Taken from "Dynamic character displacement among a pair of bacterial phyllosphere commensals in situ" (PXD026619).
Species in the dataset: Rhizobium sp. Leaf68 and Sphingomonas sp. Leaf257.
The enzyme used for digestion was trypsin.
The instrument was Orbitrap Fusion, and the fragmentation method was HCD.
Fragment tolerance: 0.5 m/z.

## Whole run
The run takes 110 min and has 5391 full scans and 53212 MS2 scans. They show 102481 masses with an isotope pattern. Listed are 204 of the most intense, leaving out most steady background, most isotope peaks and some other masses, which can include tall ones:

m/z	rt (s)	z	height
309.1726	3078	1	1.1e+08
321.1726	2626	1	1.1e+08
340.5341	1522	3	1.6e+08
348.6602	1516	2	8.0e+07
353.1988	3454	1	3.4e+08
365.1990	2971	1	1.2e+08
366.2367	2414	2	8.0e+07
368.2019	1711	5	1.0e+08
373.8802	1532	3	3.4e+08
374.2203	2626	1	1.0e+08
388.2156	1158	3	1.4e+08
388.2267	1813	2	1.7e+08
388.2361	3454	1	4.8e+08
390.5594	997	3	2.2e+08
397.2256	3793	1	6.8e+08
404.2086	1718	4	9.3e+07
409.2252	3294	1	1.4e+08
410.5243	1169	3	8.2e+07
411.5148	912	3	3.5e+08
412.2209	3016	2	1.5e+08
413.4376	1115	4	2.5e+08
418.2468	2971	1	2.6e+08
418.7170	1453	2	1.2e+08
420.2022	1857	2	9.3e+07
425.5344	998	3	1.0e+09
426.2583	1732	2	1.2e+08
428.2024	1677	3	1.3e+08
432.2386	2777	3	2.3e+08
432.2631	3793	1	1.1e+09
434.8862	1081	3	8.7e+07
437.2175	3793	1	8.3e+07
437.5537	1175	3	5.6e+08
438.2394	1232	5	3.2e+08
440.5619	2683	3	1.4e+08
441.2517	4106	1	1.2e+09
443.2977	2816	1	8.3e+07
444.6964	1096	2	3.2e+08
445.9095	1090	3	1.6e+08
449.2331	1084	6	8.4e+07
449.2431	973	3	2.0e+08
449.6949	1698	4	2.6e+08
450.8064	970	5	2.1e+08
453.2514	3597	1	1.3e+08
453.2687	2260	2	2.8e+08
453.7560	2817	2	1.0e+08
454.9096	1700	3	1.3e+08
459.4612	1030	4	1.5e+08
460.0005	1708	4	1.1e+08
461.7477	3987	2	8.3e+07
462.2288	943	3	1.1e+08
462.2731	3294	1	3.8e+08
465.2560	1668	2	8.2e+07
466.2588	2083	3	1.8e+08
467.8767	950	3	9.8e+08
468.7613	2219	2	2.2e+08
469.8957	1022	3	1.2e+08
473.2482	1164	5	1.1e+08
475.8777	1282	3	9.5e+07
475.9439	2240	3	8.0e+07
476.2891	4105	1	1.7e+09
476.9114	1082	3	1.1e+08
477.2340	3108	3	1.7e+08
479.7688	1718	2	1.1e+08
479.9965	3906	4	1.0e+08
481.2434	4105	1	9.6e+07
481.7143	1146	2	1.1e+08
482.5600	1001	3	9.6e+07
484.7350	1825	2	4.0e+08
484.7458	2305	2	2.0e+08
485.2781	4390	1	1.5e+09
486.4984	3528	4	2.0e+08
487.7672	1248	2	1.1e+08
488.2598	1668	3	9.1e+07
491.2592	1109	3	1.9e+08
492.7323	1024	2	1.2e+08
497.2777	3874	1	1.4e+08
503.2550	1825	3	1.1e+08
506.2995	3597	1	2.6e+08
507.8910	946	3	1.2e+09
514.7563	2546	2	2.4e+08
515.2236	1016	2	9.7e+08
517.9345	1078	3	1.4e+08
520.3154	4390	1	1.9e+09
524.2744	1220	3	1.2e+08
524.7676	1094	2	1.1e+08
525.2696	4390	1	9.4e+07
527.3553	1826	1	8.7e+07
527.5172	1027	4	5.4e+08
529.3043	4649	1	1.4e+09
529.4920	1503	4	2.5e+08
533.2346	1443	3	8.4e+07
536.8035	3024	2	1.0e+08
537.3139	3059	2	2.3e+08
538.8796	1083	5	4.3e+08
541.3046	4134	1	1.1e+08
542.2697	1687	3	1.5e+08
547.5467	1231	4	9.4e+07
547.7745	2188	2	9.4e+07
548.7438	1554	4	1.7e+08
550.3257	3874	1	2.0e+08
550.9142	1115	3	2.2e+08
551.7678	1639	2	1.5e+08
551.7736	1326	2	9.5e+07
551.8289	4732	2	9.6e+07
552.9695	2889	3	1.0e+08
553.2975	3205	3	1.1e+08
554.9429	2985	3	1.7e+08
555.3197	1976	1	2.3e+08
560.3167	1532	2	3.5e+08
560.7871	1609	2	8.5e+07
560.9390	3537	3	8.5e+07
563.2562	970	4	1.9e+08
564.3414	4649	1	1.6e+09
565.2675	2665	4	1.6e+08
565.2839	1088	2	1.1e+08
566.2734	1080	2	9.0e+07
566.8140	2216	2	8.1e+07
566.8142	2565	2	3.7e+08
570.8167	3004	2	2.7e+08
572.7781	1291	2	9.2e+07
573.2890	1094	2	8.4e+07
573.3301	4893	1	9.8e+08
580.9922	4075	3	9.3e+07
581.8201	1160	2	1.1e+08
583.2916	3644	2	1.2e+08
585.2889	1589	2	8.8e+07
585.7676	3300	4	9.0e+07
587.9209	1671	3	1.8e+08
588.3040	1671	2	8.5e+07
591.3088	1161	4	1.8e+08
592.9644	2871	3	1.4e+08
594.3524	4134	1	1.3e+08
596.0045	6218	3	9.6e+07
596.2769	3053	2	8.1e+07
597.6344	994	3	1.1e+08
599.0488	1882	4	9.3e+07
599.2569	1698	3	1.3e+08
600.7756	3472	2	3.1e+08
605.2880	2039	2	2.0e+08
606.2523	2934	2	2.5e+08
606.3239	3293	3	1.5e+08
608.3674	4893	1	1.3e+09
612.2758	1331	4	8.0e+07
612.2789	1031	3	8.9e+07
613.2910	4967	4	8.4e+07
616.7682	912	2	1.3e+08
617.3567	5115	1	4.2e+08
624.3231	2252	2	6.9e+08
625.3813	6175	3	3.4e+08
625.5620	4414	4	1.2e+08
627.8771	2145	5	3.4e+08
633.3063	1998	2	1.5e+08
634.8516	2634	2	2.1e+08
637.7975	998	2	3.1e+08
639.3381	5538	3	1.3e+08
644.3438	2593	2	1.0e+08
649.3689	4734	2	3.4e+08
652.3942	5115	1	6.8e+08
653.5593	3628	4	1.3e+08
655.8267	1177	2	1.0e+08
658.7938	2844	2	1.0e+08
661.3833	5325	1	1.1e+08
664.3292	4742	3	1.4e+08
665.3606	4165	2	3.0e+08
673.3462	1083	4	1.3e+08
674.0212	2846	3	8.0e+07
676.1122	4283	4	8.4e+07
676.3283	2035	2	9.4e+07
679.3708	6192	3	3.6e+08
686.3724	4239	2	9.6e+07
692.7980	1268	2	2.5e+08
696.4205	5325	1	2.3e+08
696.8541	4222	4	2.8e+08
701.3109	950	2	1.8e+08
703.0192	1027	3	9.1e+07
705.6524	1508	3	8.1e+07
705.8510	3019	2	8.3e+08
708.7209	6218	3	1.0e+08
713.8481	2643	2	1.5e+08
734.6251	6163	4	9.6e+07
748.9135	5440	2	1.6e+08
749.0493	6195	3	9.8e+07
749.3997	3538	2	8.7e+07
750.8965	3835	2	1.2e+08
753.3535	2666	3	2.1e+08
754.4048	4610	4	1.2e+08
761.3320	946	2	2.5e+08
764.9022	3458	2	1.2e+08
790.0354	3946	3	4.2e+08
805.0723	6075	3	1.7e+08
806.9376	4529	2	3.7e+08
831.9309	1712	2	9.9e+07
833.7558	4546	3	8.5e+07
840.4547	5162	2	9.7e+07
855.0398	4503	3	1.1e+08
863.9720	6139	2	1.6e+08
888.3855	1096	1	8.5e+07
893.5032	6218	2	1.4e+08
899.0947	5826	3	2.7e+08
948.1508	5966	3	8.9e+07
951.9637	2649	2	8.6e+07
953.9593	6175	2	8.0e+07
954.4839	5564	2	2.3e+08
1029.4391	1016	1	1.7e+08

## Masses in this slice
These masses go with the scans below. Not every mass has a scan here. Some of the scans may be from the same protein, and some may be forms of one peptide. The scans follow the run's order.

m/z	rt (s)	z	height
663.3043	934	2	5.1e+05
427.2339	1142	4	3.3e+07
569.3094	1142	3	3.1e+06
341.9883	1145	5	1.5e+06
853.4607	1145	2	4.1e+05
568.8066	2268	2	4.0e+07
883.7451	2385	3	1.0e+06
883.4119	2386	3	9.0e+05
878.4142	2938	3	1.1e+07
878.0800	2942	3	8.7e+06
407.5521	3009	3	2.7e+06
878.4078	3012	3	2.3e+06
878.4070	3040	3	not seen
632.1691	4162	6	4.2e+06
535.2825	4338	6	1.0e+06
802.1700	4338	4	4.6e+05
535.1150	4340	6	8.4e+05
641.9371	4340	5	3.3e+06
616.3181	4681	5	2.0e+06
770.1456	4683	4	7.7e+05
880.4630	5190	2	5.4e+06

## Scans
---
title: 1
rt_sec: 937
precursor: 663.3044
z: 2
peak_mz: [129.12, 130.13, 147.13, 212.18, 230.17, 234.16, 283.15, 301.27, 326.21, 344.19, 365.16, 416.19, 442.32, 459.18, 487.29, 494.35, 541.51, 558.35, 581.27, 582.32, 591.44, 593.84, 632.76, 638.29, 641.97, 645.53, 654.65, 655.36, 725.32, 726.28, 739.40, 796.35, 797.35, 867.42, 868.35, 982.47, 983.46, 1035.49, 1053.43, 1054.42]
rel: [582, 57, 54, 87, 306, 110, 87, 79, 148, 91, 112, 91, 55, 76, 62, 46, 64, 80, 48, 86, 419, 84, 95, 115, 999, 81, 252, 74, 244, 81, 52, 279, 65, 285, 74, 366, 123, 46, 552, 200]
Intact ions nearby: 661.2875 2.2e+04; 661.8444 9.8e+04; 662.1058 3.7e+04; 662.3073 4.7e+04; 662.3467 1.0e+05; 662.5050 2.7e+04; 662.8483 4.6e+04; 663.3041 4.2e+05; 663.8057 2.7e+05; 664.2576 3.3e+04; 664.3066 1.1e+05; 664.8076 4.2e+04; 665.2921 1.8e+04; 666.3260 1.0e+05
Peak assignments:
ion	m/z
y1	147.13
y2	234.16
y3	365.16
y4	494.35
y5	581.27
y6	638.29
y7	725.32
y8	796.35
y9	867.42
y10	982.47
y11	1053.43
y12++	591.44
b3	344.19
b4	459.18
b6++	301.27
y1-H2O	129.12
y11-H2O	1035.49
y12-H2O++	582.32
b3-H2O	326.21
b4-NH3	442.32
y7 13C	726.28
y8 13C	797.35
y9 13C	868.35
y10 13C	983.46
y11 13C	1054.42
Candidate: [Carbamyl]-TKADAASGSEMSK (high, 85%)
Protein: Nucleoid-associated protein HKX05_01380 (HKX05_01380, A0A147J3U7, Sphingomonas sanguinis)

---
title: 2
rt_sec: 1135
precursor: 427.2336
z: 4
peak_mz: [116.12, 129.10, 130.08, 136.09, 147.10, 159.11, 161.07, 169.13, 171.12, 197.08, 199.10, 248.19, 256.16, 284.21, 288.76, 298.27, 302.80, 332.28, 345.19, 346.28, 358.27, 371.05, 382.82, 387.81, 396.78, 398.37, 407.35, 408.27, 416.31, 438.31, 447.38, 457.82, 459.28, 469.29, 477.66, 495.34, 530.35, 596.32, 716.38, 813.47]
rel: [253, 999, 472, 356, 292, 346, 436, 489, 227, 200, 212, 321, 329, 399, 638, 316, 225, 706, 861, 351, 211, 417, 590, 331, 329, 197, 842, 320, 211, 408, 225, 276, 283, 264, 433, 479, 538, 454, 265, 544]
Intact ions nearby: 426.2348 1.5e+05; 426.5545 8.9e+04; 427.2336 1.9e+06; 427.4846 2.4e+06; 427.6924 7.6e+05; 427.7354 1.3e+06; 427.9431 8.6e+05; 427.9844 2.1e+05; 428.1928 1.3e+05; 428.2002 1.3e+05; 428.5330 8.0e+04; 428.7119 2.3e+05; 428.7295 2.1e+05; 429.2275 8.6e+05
Peak assignments:
ion	m/z
y1	147.10
y2	248.19
y3	345.19
y5	530.35
y6	716.38
y7	813.47
y8++	457.82
y10+++	371.05
b5	459.28
b6	596.32
b8++	396.78
b9++	447.38
y1-H2O	129.10
b2-H2O	171.12
a2	161.07
immonium W	159.11
Candidate: TSGGRHPVTPWGKPTK (very high, 99%)
Protein: 50S ribosomal protein L2 (rplB, A0ABU5LVA3, Sphingomonas sanguinis)

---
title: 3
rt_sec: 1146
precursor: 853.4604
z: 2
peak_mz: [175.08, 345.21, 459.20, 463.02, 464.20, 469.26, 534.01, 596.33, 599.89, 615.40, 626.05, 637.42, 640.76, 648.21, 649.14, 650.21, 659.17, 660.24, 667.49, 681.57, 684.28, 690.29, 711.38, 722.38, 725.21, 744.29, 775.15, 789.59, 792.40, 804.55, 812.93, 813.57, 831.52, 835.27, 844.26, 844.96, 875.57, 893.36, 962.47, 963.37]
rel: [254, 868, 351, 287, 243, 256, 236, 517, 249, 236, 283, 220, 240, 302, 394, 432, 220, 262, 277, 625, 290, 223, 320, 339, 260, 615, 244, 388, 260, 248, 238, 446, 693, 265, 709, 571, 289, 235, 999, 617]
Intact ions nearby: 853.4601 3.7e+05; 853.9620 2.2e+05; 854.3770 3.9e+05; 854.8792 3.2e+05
The same neutral mass as scan 2, in a different charge state and at about the same time. Recurring here: that scan's b5, b6, y3 and y7.
Peak assignments:
ion	m/z
y3	345.21
y7	813.57
b5	459.20
b6	596.33
b8	792.40
b9	893.36
b13++	681.57
b9-H2O	875.57
precursor-H2O++	844.26
Candidate: TSGGRHPVTPWGKPTK (high, 90%)
Protein: 50S ribosomal protein L2 (rplB, A0ABU5LVA3, Sphingomonas sanguinis)

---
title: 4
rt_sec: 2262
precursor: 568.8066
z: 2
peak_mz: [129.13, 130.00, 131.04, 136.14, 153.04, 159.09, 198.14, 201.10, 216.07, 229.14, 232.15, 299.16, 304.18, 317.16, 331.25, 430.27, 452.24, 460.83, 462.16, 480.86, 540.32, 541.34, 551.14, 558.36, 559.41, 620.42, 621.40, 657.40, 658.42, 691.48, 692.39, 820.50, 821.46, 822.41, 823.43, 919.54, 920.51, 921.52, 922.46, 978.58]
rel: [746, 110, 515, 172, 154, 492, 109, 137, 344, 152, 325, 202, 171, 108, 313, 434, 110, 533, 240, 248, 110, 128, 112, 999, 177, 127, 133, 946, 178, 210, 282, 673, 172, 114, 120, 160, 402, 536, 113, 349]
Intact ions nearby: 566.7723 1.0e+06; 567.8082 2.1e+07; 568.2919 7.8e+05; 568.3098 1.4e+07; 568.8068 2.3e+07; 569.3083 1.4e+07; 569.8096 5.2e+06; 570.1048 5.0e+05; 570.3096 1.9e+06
Peak assignments:
ion	m/z
y2	232.15
y3	331.25
y4	430.27
y5	558.36
y6	657.40
y7	820.50
y8	921.52
y9	978.58
b2	159.09
b3	216.07
b4	317.16
y5-H2O	540.32
y5-NH3	541.34
y9-H2O++	480.86
b3-H2O	198.14
b4-H2O	299.16
b5-H2O	462.16
a2	131.04
a5 or y8-H2O++	452.24
immonium Y	136.14
y5 13C	559.41
y6 13C	658.42
y7 13C	821.46
y8 13C	922.46
Candidate: SAGTYVQVVGR (very high, 99%)
Protein: 50S ribosomal protein L2 (rplB, A0ABU5LVA3, Sphingomonas sanguinis)

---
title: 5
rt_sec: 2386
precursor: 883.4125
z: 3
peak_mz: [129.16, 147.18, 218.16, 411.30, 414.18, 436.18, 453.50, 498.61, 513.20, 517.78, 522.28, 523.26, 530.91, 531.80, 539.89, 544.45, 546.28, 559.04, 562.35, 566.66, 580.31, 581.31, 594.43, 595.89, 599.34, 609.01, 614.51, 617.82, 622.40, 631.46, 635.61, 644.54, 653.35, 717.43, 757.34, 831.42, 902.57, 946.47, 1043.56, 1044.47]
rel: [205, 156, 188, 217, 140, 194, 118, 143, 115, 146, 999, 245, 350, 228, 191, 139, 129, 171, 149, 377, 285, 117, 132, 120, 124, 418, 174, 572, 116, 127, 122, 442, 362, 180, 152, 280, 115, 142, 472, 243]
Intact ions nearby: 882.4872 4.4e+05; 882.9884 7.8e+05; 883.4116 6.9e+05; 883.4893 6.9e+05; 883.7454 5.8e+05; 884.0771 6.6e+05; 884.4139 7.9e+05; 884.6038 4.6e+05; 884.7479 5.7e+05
Peak assignments:
ion	m/z
y1	147.18
y2	218.16
y5	546.28
y7	717.43
y8	831.42
y9	946.47
y10	1043.56
y10++	522.28
b3	414.18
b5	599.34
b9++	539.89
b11++	617.82
b12++	653.35
y1-H2O	129.16
b12-H2O++	644.54
y10 13C	1044.47
Candidate: YIHANC[Carbamidomethyl]M[Oxidation]ATVGAVSNPDNGNTNLAK (very high, 99%)
Protein: 50S ribosomal protein L2 (rplB, A0ABU5LVA3, Sphingomonas sanguinis)

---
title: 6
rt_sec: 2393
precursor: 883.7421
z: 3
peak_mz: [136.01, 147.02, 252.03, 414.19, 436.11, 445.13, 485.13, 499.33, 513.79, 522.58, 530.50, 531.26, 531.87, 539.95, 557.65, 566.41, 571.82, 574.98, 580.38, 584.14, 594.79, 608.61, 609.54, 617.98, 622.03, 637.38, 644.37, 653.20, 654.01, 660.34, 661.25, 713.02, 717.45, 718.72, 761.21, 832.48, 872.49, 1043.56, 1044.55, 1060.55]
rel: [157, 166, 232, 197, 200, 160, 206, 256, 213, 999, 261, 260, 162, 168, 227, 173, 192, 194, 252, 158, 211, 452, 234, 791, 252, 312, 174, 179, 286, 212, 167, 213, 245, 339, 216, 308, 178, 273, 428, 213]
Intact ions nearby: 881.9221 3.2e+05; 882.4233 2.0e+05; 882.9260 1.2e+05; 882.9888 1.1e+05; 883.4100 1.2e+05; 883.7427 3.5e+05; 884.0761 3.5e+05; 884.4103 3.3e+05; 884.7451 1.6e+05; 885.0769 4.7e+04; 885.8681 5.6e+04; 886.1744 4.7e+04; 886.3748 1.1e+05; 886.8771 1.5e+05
Compared with scan 5, the neutral mass is about 0.99 Da heavier. Recurring here: scan 5's b3, b9++, b11++, b12++, y1 and y7.
Peak assignments:
ion	m/z
y1	147.02
y6	660.34
y7	717.45
y8	832.48
y10	1044.55
y18++	872.49
b3	414.19
b9++	539.95
b11++	617.98
b12++	653.20
b9-H2O	1060.55
b12-H2O++	644.37
b20-H2O++	1043.56
Candidate: YIHANC[Carbamidomethyl]M[Oxidation]ATVGAVSNPDN[Deamidated]GNTNLAK (high, 90%)
Protein: 50S ribosomal protein L2 (rplB, A0ABU5LVA3, Sphingomonas sanguinis)

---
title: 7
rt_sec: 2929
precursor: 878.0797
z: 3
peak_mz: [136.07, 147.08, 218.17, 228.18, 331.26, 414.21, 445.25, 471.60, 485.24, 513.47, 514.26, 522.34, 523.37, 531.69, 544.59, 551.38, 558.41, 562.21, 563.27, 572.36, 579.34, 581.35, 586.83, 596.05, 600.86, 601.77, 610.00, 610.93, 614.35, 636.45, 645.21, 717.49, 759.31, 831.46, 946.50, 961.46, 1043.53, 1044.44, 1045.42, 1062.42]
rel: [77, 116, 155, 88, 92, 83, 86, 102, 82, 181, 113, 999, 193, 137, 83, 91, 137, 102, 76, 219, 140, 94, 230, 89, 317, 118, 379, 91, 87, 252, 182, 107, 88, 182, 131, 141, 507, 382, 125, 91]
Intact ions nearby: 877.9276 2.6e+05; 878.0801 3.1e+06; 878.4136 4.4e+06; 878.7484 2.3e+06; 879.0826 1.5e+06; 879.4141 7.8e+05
Compared with scan 5, this peptide measures about 16.00 Da lighter. The peaks in common include that scan's b3, y1, y2, y7, y8, y9, y10 and y10++. Shifted by that mass, divided by the ion's charge: that scan's b9++ to 531.69, b11++ to 610.00, b12++ to 645.21.
Peak assignments:
ion	m/z
y1	147.08
y2	218.17
y3	331.26
y4	445.25
y7	717.49
y8	831.46
y9	946.50
y10	1043.53
y10++	522.34
y11++	579.34
b3	414.21
b4	485.24
b6	759.31
b8	961.46
b9	1062.42
b9++	531.69
b11++	610.00
b12++	645.21
b11-H2O++	600.86
b12-H2O++	636.45
b5-H2O or b10++	581.35
y10 13C	1044.44
Candidate: YIHANC[Carbamidomethyl]MATVGAVSNPDNGNTNLAK (very high, 99%)
Protein: 50S ribosomal protein L2 (rplB, A0ABU5LVA3, Sphingomonas sanguinis)

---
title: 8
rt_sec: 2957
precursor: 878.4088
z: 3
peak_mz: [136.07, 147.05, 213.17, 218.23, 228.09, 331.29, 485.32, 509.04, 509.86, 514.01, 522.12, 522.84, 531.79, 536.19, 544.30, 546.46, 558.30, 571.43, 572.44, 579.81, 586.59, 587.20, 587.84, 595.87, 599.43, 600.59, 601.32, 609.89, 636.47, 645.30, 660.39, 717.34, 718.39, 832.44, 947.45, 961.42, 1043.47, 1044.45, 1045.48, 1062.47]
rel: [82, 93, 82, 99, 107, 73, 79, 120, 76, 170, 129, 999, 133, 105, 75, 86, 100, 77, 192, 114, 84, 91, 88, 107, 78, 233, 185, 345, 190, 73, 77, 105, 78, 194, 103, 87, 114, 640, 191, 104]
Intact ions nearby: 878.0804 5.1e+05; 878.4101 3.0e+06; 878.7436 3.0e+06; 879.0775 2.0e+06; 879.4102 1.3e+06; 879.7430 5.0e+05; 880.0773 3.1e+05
Against scan 7, this peptide measures about 0.99 Da heavier. Recurring here: that scan's b9++, b11++, b12++, y1, y2, y3, y7 and y11++.
Peak assignments:
ion	m/z
y1	147.05
y2	218.23
y3	331.29
y5	546.46
y6	660.39
y7	717.34
y8	832.44
y9	947.45
y10++	522.84
y11++	579.81
b4	485.32
b5	599.43
b8	961.42
b9	1062.47
b9++	531.79
b11++	609.89
b12++	645.30
b12-H2O++	636.47
y10 or b20++	1044.45
immonium Y	136.07
Candidate: YIHANC[Carbamidomethyl]MATVGAVSNPDN[Deamidated]GNTNLAK (high, 85%) or YIHANC[Carbamidomethyl]MATVGAVSNPDNGN[Deamidated]TNLAK (very low, 5%)
Protein: 50S ribosomal protein L2 (rplB, A0ABU5LVA3, Sphingomonas sanguinis)

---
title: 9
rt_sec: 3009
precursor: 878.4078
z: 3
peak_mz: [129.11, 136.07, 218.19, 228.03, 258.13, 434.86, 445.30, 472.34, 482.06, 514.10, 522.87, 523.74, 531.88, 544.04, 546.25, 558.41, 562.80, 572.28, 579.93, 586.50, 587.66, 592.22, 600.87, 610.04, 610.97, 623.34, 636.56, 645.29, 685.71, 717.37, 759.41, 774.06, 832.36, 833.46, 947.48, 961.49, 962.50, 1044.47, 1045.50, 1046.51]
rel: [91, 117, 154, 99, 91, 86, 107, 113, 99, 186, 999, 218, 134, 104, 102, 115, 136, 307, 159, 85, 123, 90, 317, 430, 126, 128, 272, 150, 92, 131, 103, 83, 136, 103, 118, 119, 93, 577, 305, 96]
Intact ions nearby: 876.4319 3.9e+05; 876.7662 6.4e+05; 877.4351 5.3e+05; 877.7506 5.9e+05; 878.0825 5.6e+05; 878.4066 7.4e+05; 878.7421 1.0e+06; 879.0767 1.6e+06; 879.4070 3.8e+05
Same precursor as scan 8. Shared peaks include that scan's b12++, y2, y5, y7, y8, y9, y10++ and y11++.
Peak assignments:
ion	m/z
y2	218.19
y4	445.30
y5	546.25
y7	717.37
y8	832.36
y9	947.48
y10	1044.47
y10++	522.87
y11++	579.93
y12++	623.34
b6	759.41
b8	961.49
b9++	531.88
b11++	610.04
b12++	645.29
y1-H2O	129.11
immonium Y	136.07
b8 13C	962.50
y10 13C	1045.50
Candidate: YIHANC[Carbamidomethyl]MATVGAVSNPDN[Deamidated]GNTNLAK (high, 95%)
Protein: 50S ribosomal protein L2 (rplB, A0ABU5LVA3, Sphingomonas sanguinis)

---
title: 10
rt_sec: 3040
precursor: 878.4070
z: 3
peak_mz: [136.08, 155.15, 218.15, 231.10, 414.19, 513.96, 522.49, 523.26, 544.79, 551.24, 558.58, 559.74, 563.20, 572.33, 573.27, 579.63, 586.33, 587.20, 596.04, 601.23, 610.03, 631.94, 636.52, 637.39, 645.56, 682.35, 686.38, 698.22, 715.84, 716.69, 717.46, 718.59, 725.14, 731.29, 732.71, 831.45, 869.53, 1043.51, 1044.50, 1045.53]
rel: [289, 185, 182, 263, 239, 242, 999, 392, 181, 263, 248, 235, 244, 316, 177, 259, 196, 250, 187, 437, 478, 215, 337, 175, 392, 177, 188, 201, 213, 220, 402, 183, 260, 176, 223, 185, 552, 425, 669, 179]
Peak assignments:
ion	m/z
y2	218.15
y7	717.46
y8	831.45
y10	1043.51
y10++	522.49
b3	414.19
b12++	645.56
b20++	1044.50
b13-H2O++	686.38
immonium Y	136.08
y7 13C	718.59
Candidate: YIHAN[Deamidated]C[Carbamidomethyl]MATVGAVSNPDNGNTNLAK (very low, 25%) or YIHANC[Carbamidomethyl]MATVGAVSN[Deamidated]PDNGNTNLAK (very low, 25%) or YIHANC[Carbamidomethyl]MATVGAVSNPDN[Deamidated]GNTNLAK (very low, 10%)
Protein: 50S ribosomal protein L2 (rplB, A0ABU5LVA3, Sphingomonas sanguinis), if the peptide is right

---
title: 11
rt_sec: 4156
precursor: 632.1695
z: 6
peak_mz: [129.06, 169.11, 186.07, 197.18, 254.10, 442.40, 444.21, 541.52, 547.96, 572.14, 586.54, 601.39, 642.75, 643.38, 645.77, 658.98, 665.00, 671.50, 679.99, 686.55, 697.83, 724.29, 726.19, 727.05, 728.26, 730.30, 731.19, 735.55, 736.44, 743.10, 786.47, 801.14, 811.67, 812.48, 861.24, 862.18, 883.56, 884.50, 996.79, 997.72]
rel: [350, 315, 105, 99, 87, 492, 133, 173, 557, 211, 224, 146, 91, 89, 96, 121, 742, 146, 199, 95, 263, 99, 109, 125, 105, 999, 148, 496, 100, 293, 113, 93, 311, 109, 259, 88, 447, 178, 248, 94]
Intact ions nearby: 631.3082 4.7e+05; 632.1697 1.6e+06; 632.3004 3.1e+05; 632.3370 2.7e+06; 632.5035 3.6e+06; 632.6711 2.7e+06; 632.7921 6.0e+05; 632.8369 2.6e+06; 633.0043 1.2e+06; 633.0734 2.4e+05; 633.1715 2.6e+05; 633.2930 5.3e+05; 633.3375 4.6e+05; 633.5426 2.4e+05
Peak assignments:
ion	m/z
y6	601.39
y8	786.47
y9	883.56
y9++	442.40
y14++	743.10
y15++	811.67
y16++	861.24
y18+++	645.77
y19++	996.79
y19+++	665.00
y20+++	697.83
y21+++	730.30
b4	444.21
b11++	586.54
b12++	642.75
b13++	671.50
b14++	735.55
y9 13C	884.50
Candidate: KTDVKPGNAMELGQMPVGTIVHNVEMKPGKGGQIAR (high, 90%)
Protein: 50S ribosomal protein L2 (rplB, A0ABU5LVA3, Sphingomonas sanguinis)

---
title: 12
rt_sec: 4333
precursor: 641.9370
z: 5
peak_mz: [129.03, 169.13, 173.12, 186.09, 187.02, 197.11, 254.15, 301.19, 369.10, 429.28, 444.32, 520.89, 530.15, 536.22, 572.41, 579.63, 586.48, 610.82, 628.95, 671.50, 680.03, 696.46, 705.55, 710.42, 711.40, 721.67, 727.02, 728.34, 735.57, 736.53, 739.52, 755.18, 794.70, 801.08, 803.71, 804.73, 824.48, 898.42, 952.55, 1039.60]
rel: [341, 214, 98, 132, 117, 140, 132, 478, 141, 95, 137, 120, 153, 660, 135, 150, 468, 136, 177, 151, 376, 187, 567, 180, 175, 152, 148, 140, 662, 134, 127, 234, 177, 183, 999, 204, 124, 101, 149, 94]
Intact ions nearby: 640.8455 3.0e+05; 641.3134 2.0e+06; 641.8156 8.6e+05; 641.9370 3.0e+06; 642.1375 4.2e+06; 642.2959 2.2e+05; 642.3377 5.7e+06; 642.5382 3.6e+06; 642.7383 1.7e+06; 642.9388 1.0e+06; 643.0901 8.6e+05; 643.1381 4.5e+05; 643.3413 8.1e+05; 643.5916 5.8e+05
Compared with scan 11, the neutral mass is about 582.32 Da lighter. Recurring here: that scan's b4, b11++ and b14++. Moved by the same mass, divided by the ion's charge: that scan's y9 to 301.19 (y3 here), y19++ to 705.55 (y13++ here), y21+++ to 536.22 (y15+++ here).
Peak assignments:
ion	m/z
y3	301.19
y4	429.28
y9	1039.60
y13++	705.55
y14++	755.18
y15++	803.71
y15+++	536.22
b3++	173.12
b4	444.32
b5	572.41
b11++	586.48
b14++	735.57
b15++	801.08
y1-H2O	129.03
y2-H2O	186.09
y18-H2O++	952.55
b13++ or y6-H2O	671.50
Candidate: KTDVKPGNAMELGQMPVGTIVHNVEMKPGK (high, 90%)
Protein: 50S ribosomal protein L2 (rplB, A0ABU5LVA3, Sphingomonas sanguinis)

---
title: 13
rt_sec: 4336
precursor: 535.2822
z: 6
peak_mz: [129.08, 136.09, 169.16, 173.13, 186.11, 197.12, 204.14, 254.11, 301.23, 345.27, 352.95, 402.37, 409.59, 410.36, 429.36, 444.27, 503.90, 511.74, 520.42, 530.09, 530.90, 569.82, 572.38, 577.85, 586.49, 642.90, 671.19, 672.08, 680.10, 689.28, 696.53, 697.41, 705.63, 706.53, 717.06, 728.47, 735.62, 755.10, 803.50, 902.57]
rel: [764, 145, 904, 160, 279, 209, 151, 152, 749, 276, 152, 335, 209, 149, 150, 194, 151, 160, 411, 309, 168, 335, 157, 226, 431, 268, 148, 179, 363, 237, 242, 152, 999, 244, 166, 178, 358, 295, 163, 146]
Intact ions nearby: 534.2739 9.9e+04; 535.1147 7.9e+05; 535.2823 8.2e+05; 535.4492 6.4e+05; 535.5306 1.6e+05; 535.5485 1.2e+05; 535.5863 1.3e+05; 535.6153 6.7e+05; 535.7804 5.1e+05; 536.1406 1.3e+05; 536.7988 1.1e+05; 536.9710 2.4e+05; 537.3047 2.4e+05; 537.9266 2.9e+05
Peak assignments:
ion	m/z
y2	204.14
y3	301.23
y4	429.36
y6	689.28
y8	902.57
y9++	520.42
y10++	569.82
y13++	705.63
y14++	755.10
y15++	803.50
b3	345.27
b3++	173.13
b4	444.27
b5	572.38
b11++	586.49
b12++	642.90
b14++	735.62
y1-H2O	129.08
y2-H2O	186.11
Candidate: KTDVKPGNAMELGQMPVGTIVHNVEMKPGK at M+1 (very high, 98%)
Protein: 50S ribosomal protein L2 (rplB, A0ABU5LVA3, Sphingomonas sanguinis)

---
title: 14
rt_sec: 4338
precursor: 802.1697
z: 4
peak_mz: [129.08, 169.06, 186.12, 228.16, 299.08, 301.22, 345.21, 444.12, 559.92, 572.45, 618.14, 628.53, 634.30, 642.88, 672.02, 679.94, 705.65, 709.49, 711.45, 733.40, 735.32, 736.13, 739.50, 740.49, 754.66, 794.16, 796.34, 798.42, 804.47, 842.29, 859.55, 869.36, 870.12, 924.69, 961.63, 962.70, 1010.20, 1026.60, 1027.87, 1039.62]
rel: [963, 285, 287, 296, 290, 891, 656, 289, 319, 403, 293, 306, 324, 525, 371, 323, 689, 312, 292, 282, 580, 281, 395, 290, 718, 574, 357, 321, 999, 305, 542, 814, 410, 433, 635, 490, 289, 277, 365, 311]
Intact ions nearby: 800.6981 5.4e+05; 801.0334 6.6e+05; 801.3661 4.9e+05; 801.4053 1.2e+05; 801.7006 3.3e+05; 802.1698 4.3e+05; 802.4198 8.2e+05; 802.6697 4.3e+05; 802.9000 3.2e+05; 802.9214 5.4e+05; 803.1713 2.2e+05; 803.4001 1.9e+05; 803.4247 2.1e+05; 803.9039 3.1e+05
Same neutral mass as scan 12, in a different charge state and at about the same time. Shared peaks include that scan's b4, b5, b14++, y3, y9 and y13++.
Peak assignments:
ion	m/z
y3	301.22
y9	1039.62
y13++	705.65
y16++	869.36
y18++	961.63
b3	345.21
b4	444.12
b5	572.45
b12++	642.88
b14++	735.32
y1-H2O	129.08
y2-H2O	186.12
Candidate: KTDVKPGNAMELGQMPVGTIVHNVEMKPGK (high, 90%)
Protein: 50S ribosomal protein L2 (rplB, A0ABU5LVA3, Sphingomonas sanguinis)

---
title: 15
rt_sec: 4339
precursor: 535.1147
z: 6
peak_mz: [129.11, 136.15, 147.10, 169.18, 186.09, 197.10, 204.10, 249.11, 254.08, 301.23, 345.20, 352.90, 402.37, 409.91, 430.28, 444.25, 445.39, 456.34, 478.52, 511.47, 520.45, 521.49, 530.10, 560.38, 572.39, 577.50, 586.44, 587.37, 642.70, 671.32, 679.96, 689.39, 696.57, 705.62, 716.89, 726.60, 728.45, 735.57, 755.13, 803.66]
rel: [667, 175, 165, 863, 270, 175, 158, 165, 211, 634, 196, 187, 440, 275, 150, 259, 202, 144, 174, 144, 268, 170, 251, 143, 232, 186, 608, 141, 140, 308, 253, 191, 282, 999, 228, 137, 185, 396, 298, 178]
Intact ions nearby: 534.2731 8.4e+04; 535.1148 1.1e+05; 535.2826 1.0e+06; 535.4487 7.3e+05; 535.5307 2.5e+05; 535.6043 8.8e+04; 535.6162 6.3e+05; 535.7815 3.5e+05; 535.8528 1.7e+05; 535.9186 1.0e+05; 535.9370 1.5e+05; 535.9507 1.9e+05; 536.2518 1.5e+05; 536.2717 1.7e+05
The same neutral mass as scan 12, in a different charge state and at about the same time. Recurring here: that scan's b4, b5, b11++, b14++, y3, y13++, y14++ and y15++.
Peak assignments:
ion	m/z
y1	147.10
y2	204.10
y3	301.23
y5	560.38
y6	689.39
y9++	520.45
y13++	705.62
y14++	755.13
y15++	803.66
b3	345.20
b4	444.25
b5	572.39
b9++	456.34
b11++	586.44
b13++	671.32
b14++	735.57
y1-H2O	129.11
Candidate: KTDVKPGNAMELGQMPVGTIVHNVEMKPGK (very high, 99%)
Protein: 50S ribosomal protein L2 (rplB, A0ABU5LVA3, Sphingomonas sanguinis)

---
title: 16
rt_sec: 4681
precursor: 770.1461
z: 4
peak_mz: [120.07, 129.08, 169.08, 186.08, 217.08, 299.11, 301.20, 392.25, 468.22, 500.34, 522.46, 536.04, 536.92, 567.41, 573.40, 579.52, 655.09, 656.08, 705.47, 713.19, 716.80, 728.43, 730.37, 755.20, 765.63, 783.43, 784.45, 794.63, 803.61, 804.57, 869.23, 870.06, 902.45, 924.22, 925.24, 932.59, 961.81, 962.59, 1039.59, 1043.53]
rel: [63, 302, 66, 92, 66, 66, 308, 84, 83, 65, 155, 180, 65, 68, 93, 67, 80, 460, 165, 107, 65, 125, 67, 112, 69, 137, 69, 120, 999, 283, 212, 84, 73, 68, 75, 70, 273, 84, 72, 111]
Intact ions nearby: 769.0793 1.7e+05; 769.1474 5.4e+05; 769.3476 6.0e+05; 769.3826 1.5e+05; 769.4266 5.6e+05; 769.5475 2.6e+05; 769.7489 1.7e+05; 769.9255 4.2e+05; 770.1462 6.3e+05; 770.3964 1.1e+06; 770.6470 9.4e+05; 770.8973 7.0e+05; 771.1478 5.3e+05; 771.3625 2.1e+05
Against scan 15, this peptide measures about 128.09 Da lighter. Shared peaks include that scan's y3, y13++, y14++ and y15++. Moved by the same mass, divided by the ion's charge: that scan's b3 to 217.08 (b2 here), b9++ to 392.25 (b8++ here), b11++ to 522.46 (b10++ here).
Peak assignments:
ion	m/z
y3	301.20
y8	902.45
y9	1039.59
y13++	705.47
y14++	755.20
y15++	803.61
y15+++	536.04
y16++	869.23
b2	217.08
b8	783.43
b8++	392.25
b10	1043.53
b10++	522.46
y1-H2O	129.08
y2-H2O	186.08
y15-H2O++	794.63
y17-H2O++	924.22
y18++ or b19-H2O++	961.81
b8 13C	784.45
Candidate: TDVKPGNAMELGQMPVGTIVHNVEMKPGK (high, 90%)
Protein: 50S ribosomal protein L2 (rplB, A0ABU5LVA3, Sphingomonas sanguinis)

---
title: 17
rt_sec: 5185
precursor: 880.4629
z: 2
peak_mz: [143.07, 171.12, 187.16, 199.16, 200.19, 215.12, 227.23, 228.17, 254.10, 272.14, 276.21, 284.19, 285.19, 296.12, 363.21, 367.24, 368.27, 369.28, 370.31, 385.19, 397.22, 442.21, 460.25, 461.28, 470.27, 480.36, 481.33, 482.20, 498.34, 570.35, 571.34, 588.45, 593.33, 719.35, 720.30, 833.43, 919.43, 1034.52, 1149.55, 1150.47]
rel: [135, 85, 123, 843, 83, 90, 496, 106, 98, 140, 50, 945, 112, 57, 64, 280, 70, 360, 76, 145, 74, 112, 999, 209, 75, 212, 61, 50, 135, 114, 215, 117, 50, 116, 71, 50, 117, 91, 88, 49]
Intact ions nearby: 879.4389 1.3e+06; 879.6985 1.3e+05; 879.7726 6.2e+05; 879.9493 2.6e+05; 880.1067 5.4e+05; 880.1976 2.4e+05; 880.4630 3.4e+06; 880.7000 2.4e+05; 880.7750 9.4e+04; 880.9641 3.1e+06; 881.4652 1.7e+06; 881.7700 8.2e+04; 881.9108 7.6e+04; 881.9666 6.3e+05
Peak assignments:
ion	m/z
y2	276.21
y3	363.21
y4	460.25
y5	588.45
y6	719.35
y8	919.43
y9	1034.52
y10	1149.55
b2	227.23
b3	284.19
b4	397.22
b5	498.34
y4-H2O	442.21
y5-H2O	570.35
y5-NH3	571.34
b5-H2O	480.36
b6-H2O	593.33
a2	199.16
a4	369.28
a5	470.27
y4 13C	461.28
y6 13C	720.30
y10 13C	1150.47
Candidate: IIGITIDDSLMQPSEK (very high, 98%)
Protein: Nucleoid-associated protein HKX05_01380 (HKX05_01380, A0A147J3U7, Sphingomonas sanguinis)

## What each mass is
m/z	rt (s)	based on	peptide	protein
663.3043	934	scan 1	[Carbamyl]-TKADAASGSEMSK	Nucleoid-associated protein HKX05_01380 (A0A147J3U7)
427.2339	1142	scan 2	TSGGRHPVTPWGKPTK	rplB
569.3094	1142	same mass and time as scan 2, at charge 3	TSGGRHPVTPWGKPTK	rplB
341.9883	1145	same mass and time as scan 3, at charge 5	TSGGRHPVTPWGKPTK	rplB
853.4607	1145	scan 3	TSGGRHPVTPWGKPTK	rplB
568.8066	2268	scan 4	SAGTYVQVVGR	rplB
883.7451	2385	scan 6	YIHANC[Carbamidomethyl]M[Oxidation]ATVGAVSNPDN[Deamidated]GNTNLAK	rplB
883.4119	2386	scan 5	YIHANC[Carbamidomethyl]M[Oxidation]ATVGAVSNPDNGNTNLAK	rplB
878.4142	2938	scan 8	YIHANC[Carbamidomethyl]MATVGAVSNPDN[Deamidated]GNTNLAK (site uncertain)	rplB
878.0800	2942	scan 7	YIHANC[Carbamidomethyl]MATVGAVSNPDNGNTNLAK	rplB
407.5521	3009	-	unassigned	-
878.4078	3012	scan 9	YIHANC[Carbamidomethyl]MATVGAVSNPDN[Deamidated]GNTNLAK	rplB
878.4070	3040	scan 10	YIHAN[Deamidated]C[Carbamidomethyl]MATVGAVSNPDNGNTNLAK (only a guess)	rplB, if the peptide is right
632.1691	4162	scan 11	KTDVKPGNAMELGQMPVGTIVHNVEMKPGKGGQIAR	rplB
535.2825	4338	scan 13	KTDVKPGNAMELGQMPVGTIVHNVEMKPGK at M+1	rplB
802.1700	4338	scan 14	KTDVKPGNAMELGQMPVGTIVHNVEMKPGK	rplB
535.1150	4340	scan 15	KTDVKPGNAMELGQMPVGTIVHNVEMKPGK	rplB
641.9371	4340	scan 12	KTDVKPGNAMELGQMPVGTIVHNVEMKPGK	rplB
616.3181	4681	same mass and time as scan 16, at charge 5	TDVKPGNAMELGQMPVGTIVHNVEMKPGK	rplB
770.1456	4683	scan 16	TDVKPGNAMELGQMPVGTIVHNVEMKPGK	rplB
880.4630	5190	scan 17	IIGITIDDSLMQPSEK	Nucleoid-associated protein HKX05_01380 (A0A147J3U7)

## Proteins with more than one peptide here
- Scans 1 and 17: 2 peptides of Nucleoid-associated protein HKX05_01380 (HKX05_01380, A0A147J3U7, Sphingomonas sanguinis). These scans cover residues 49-64 and 80-92 of its 107 residues.
- Scans 2, 3, 4, 5, 6, 7, 8, 9, 11, 12, 13, 14, 15 and 16: 6 peptides of 50S ribosomal protein L2 (rplB, A0ABU5LVA3, Sphingomonas sanguinis). These scans cover residues 126-172, 188-212 and 244-259 of its 283 residues. Scan 10 may belong here too.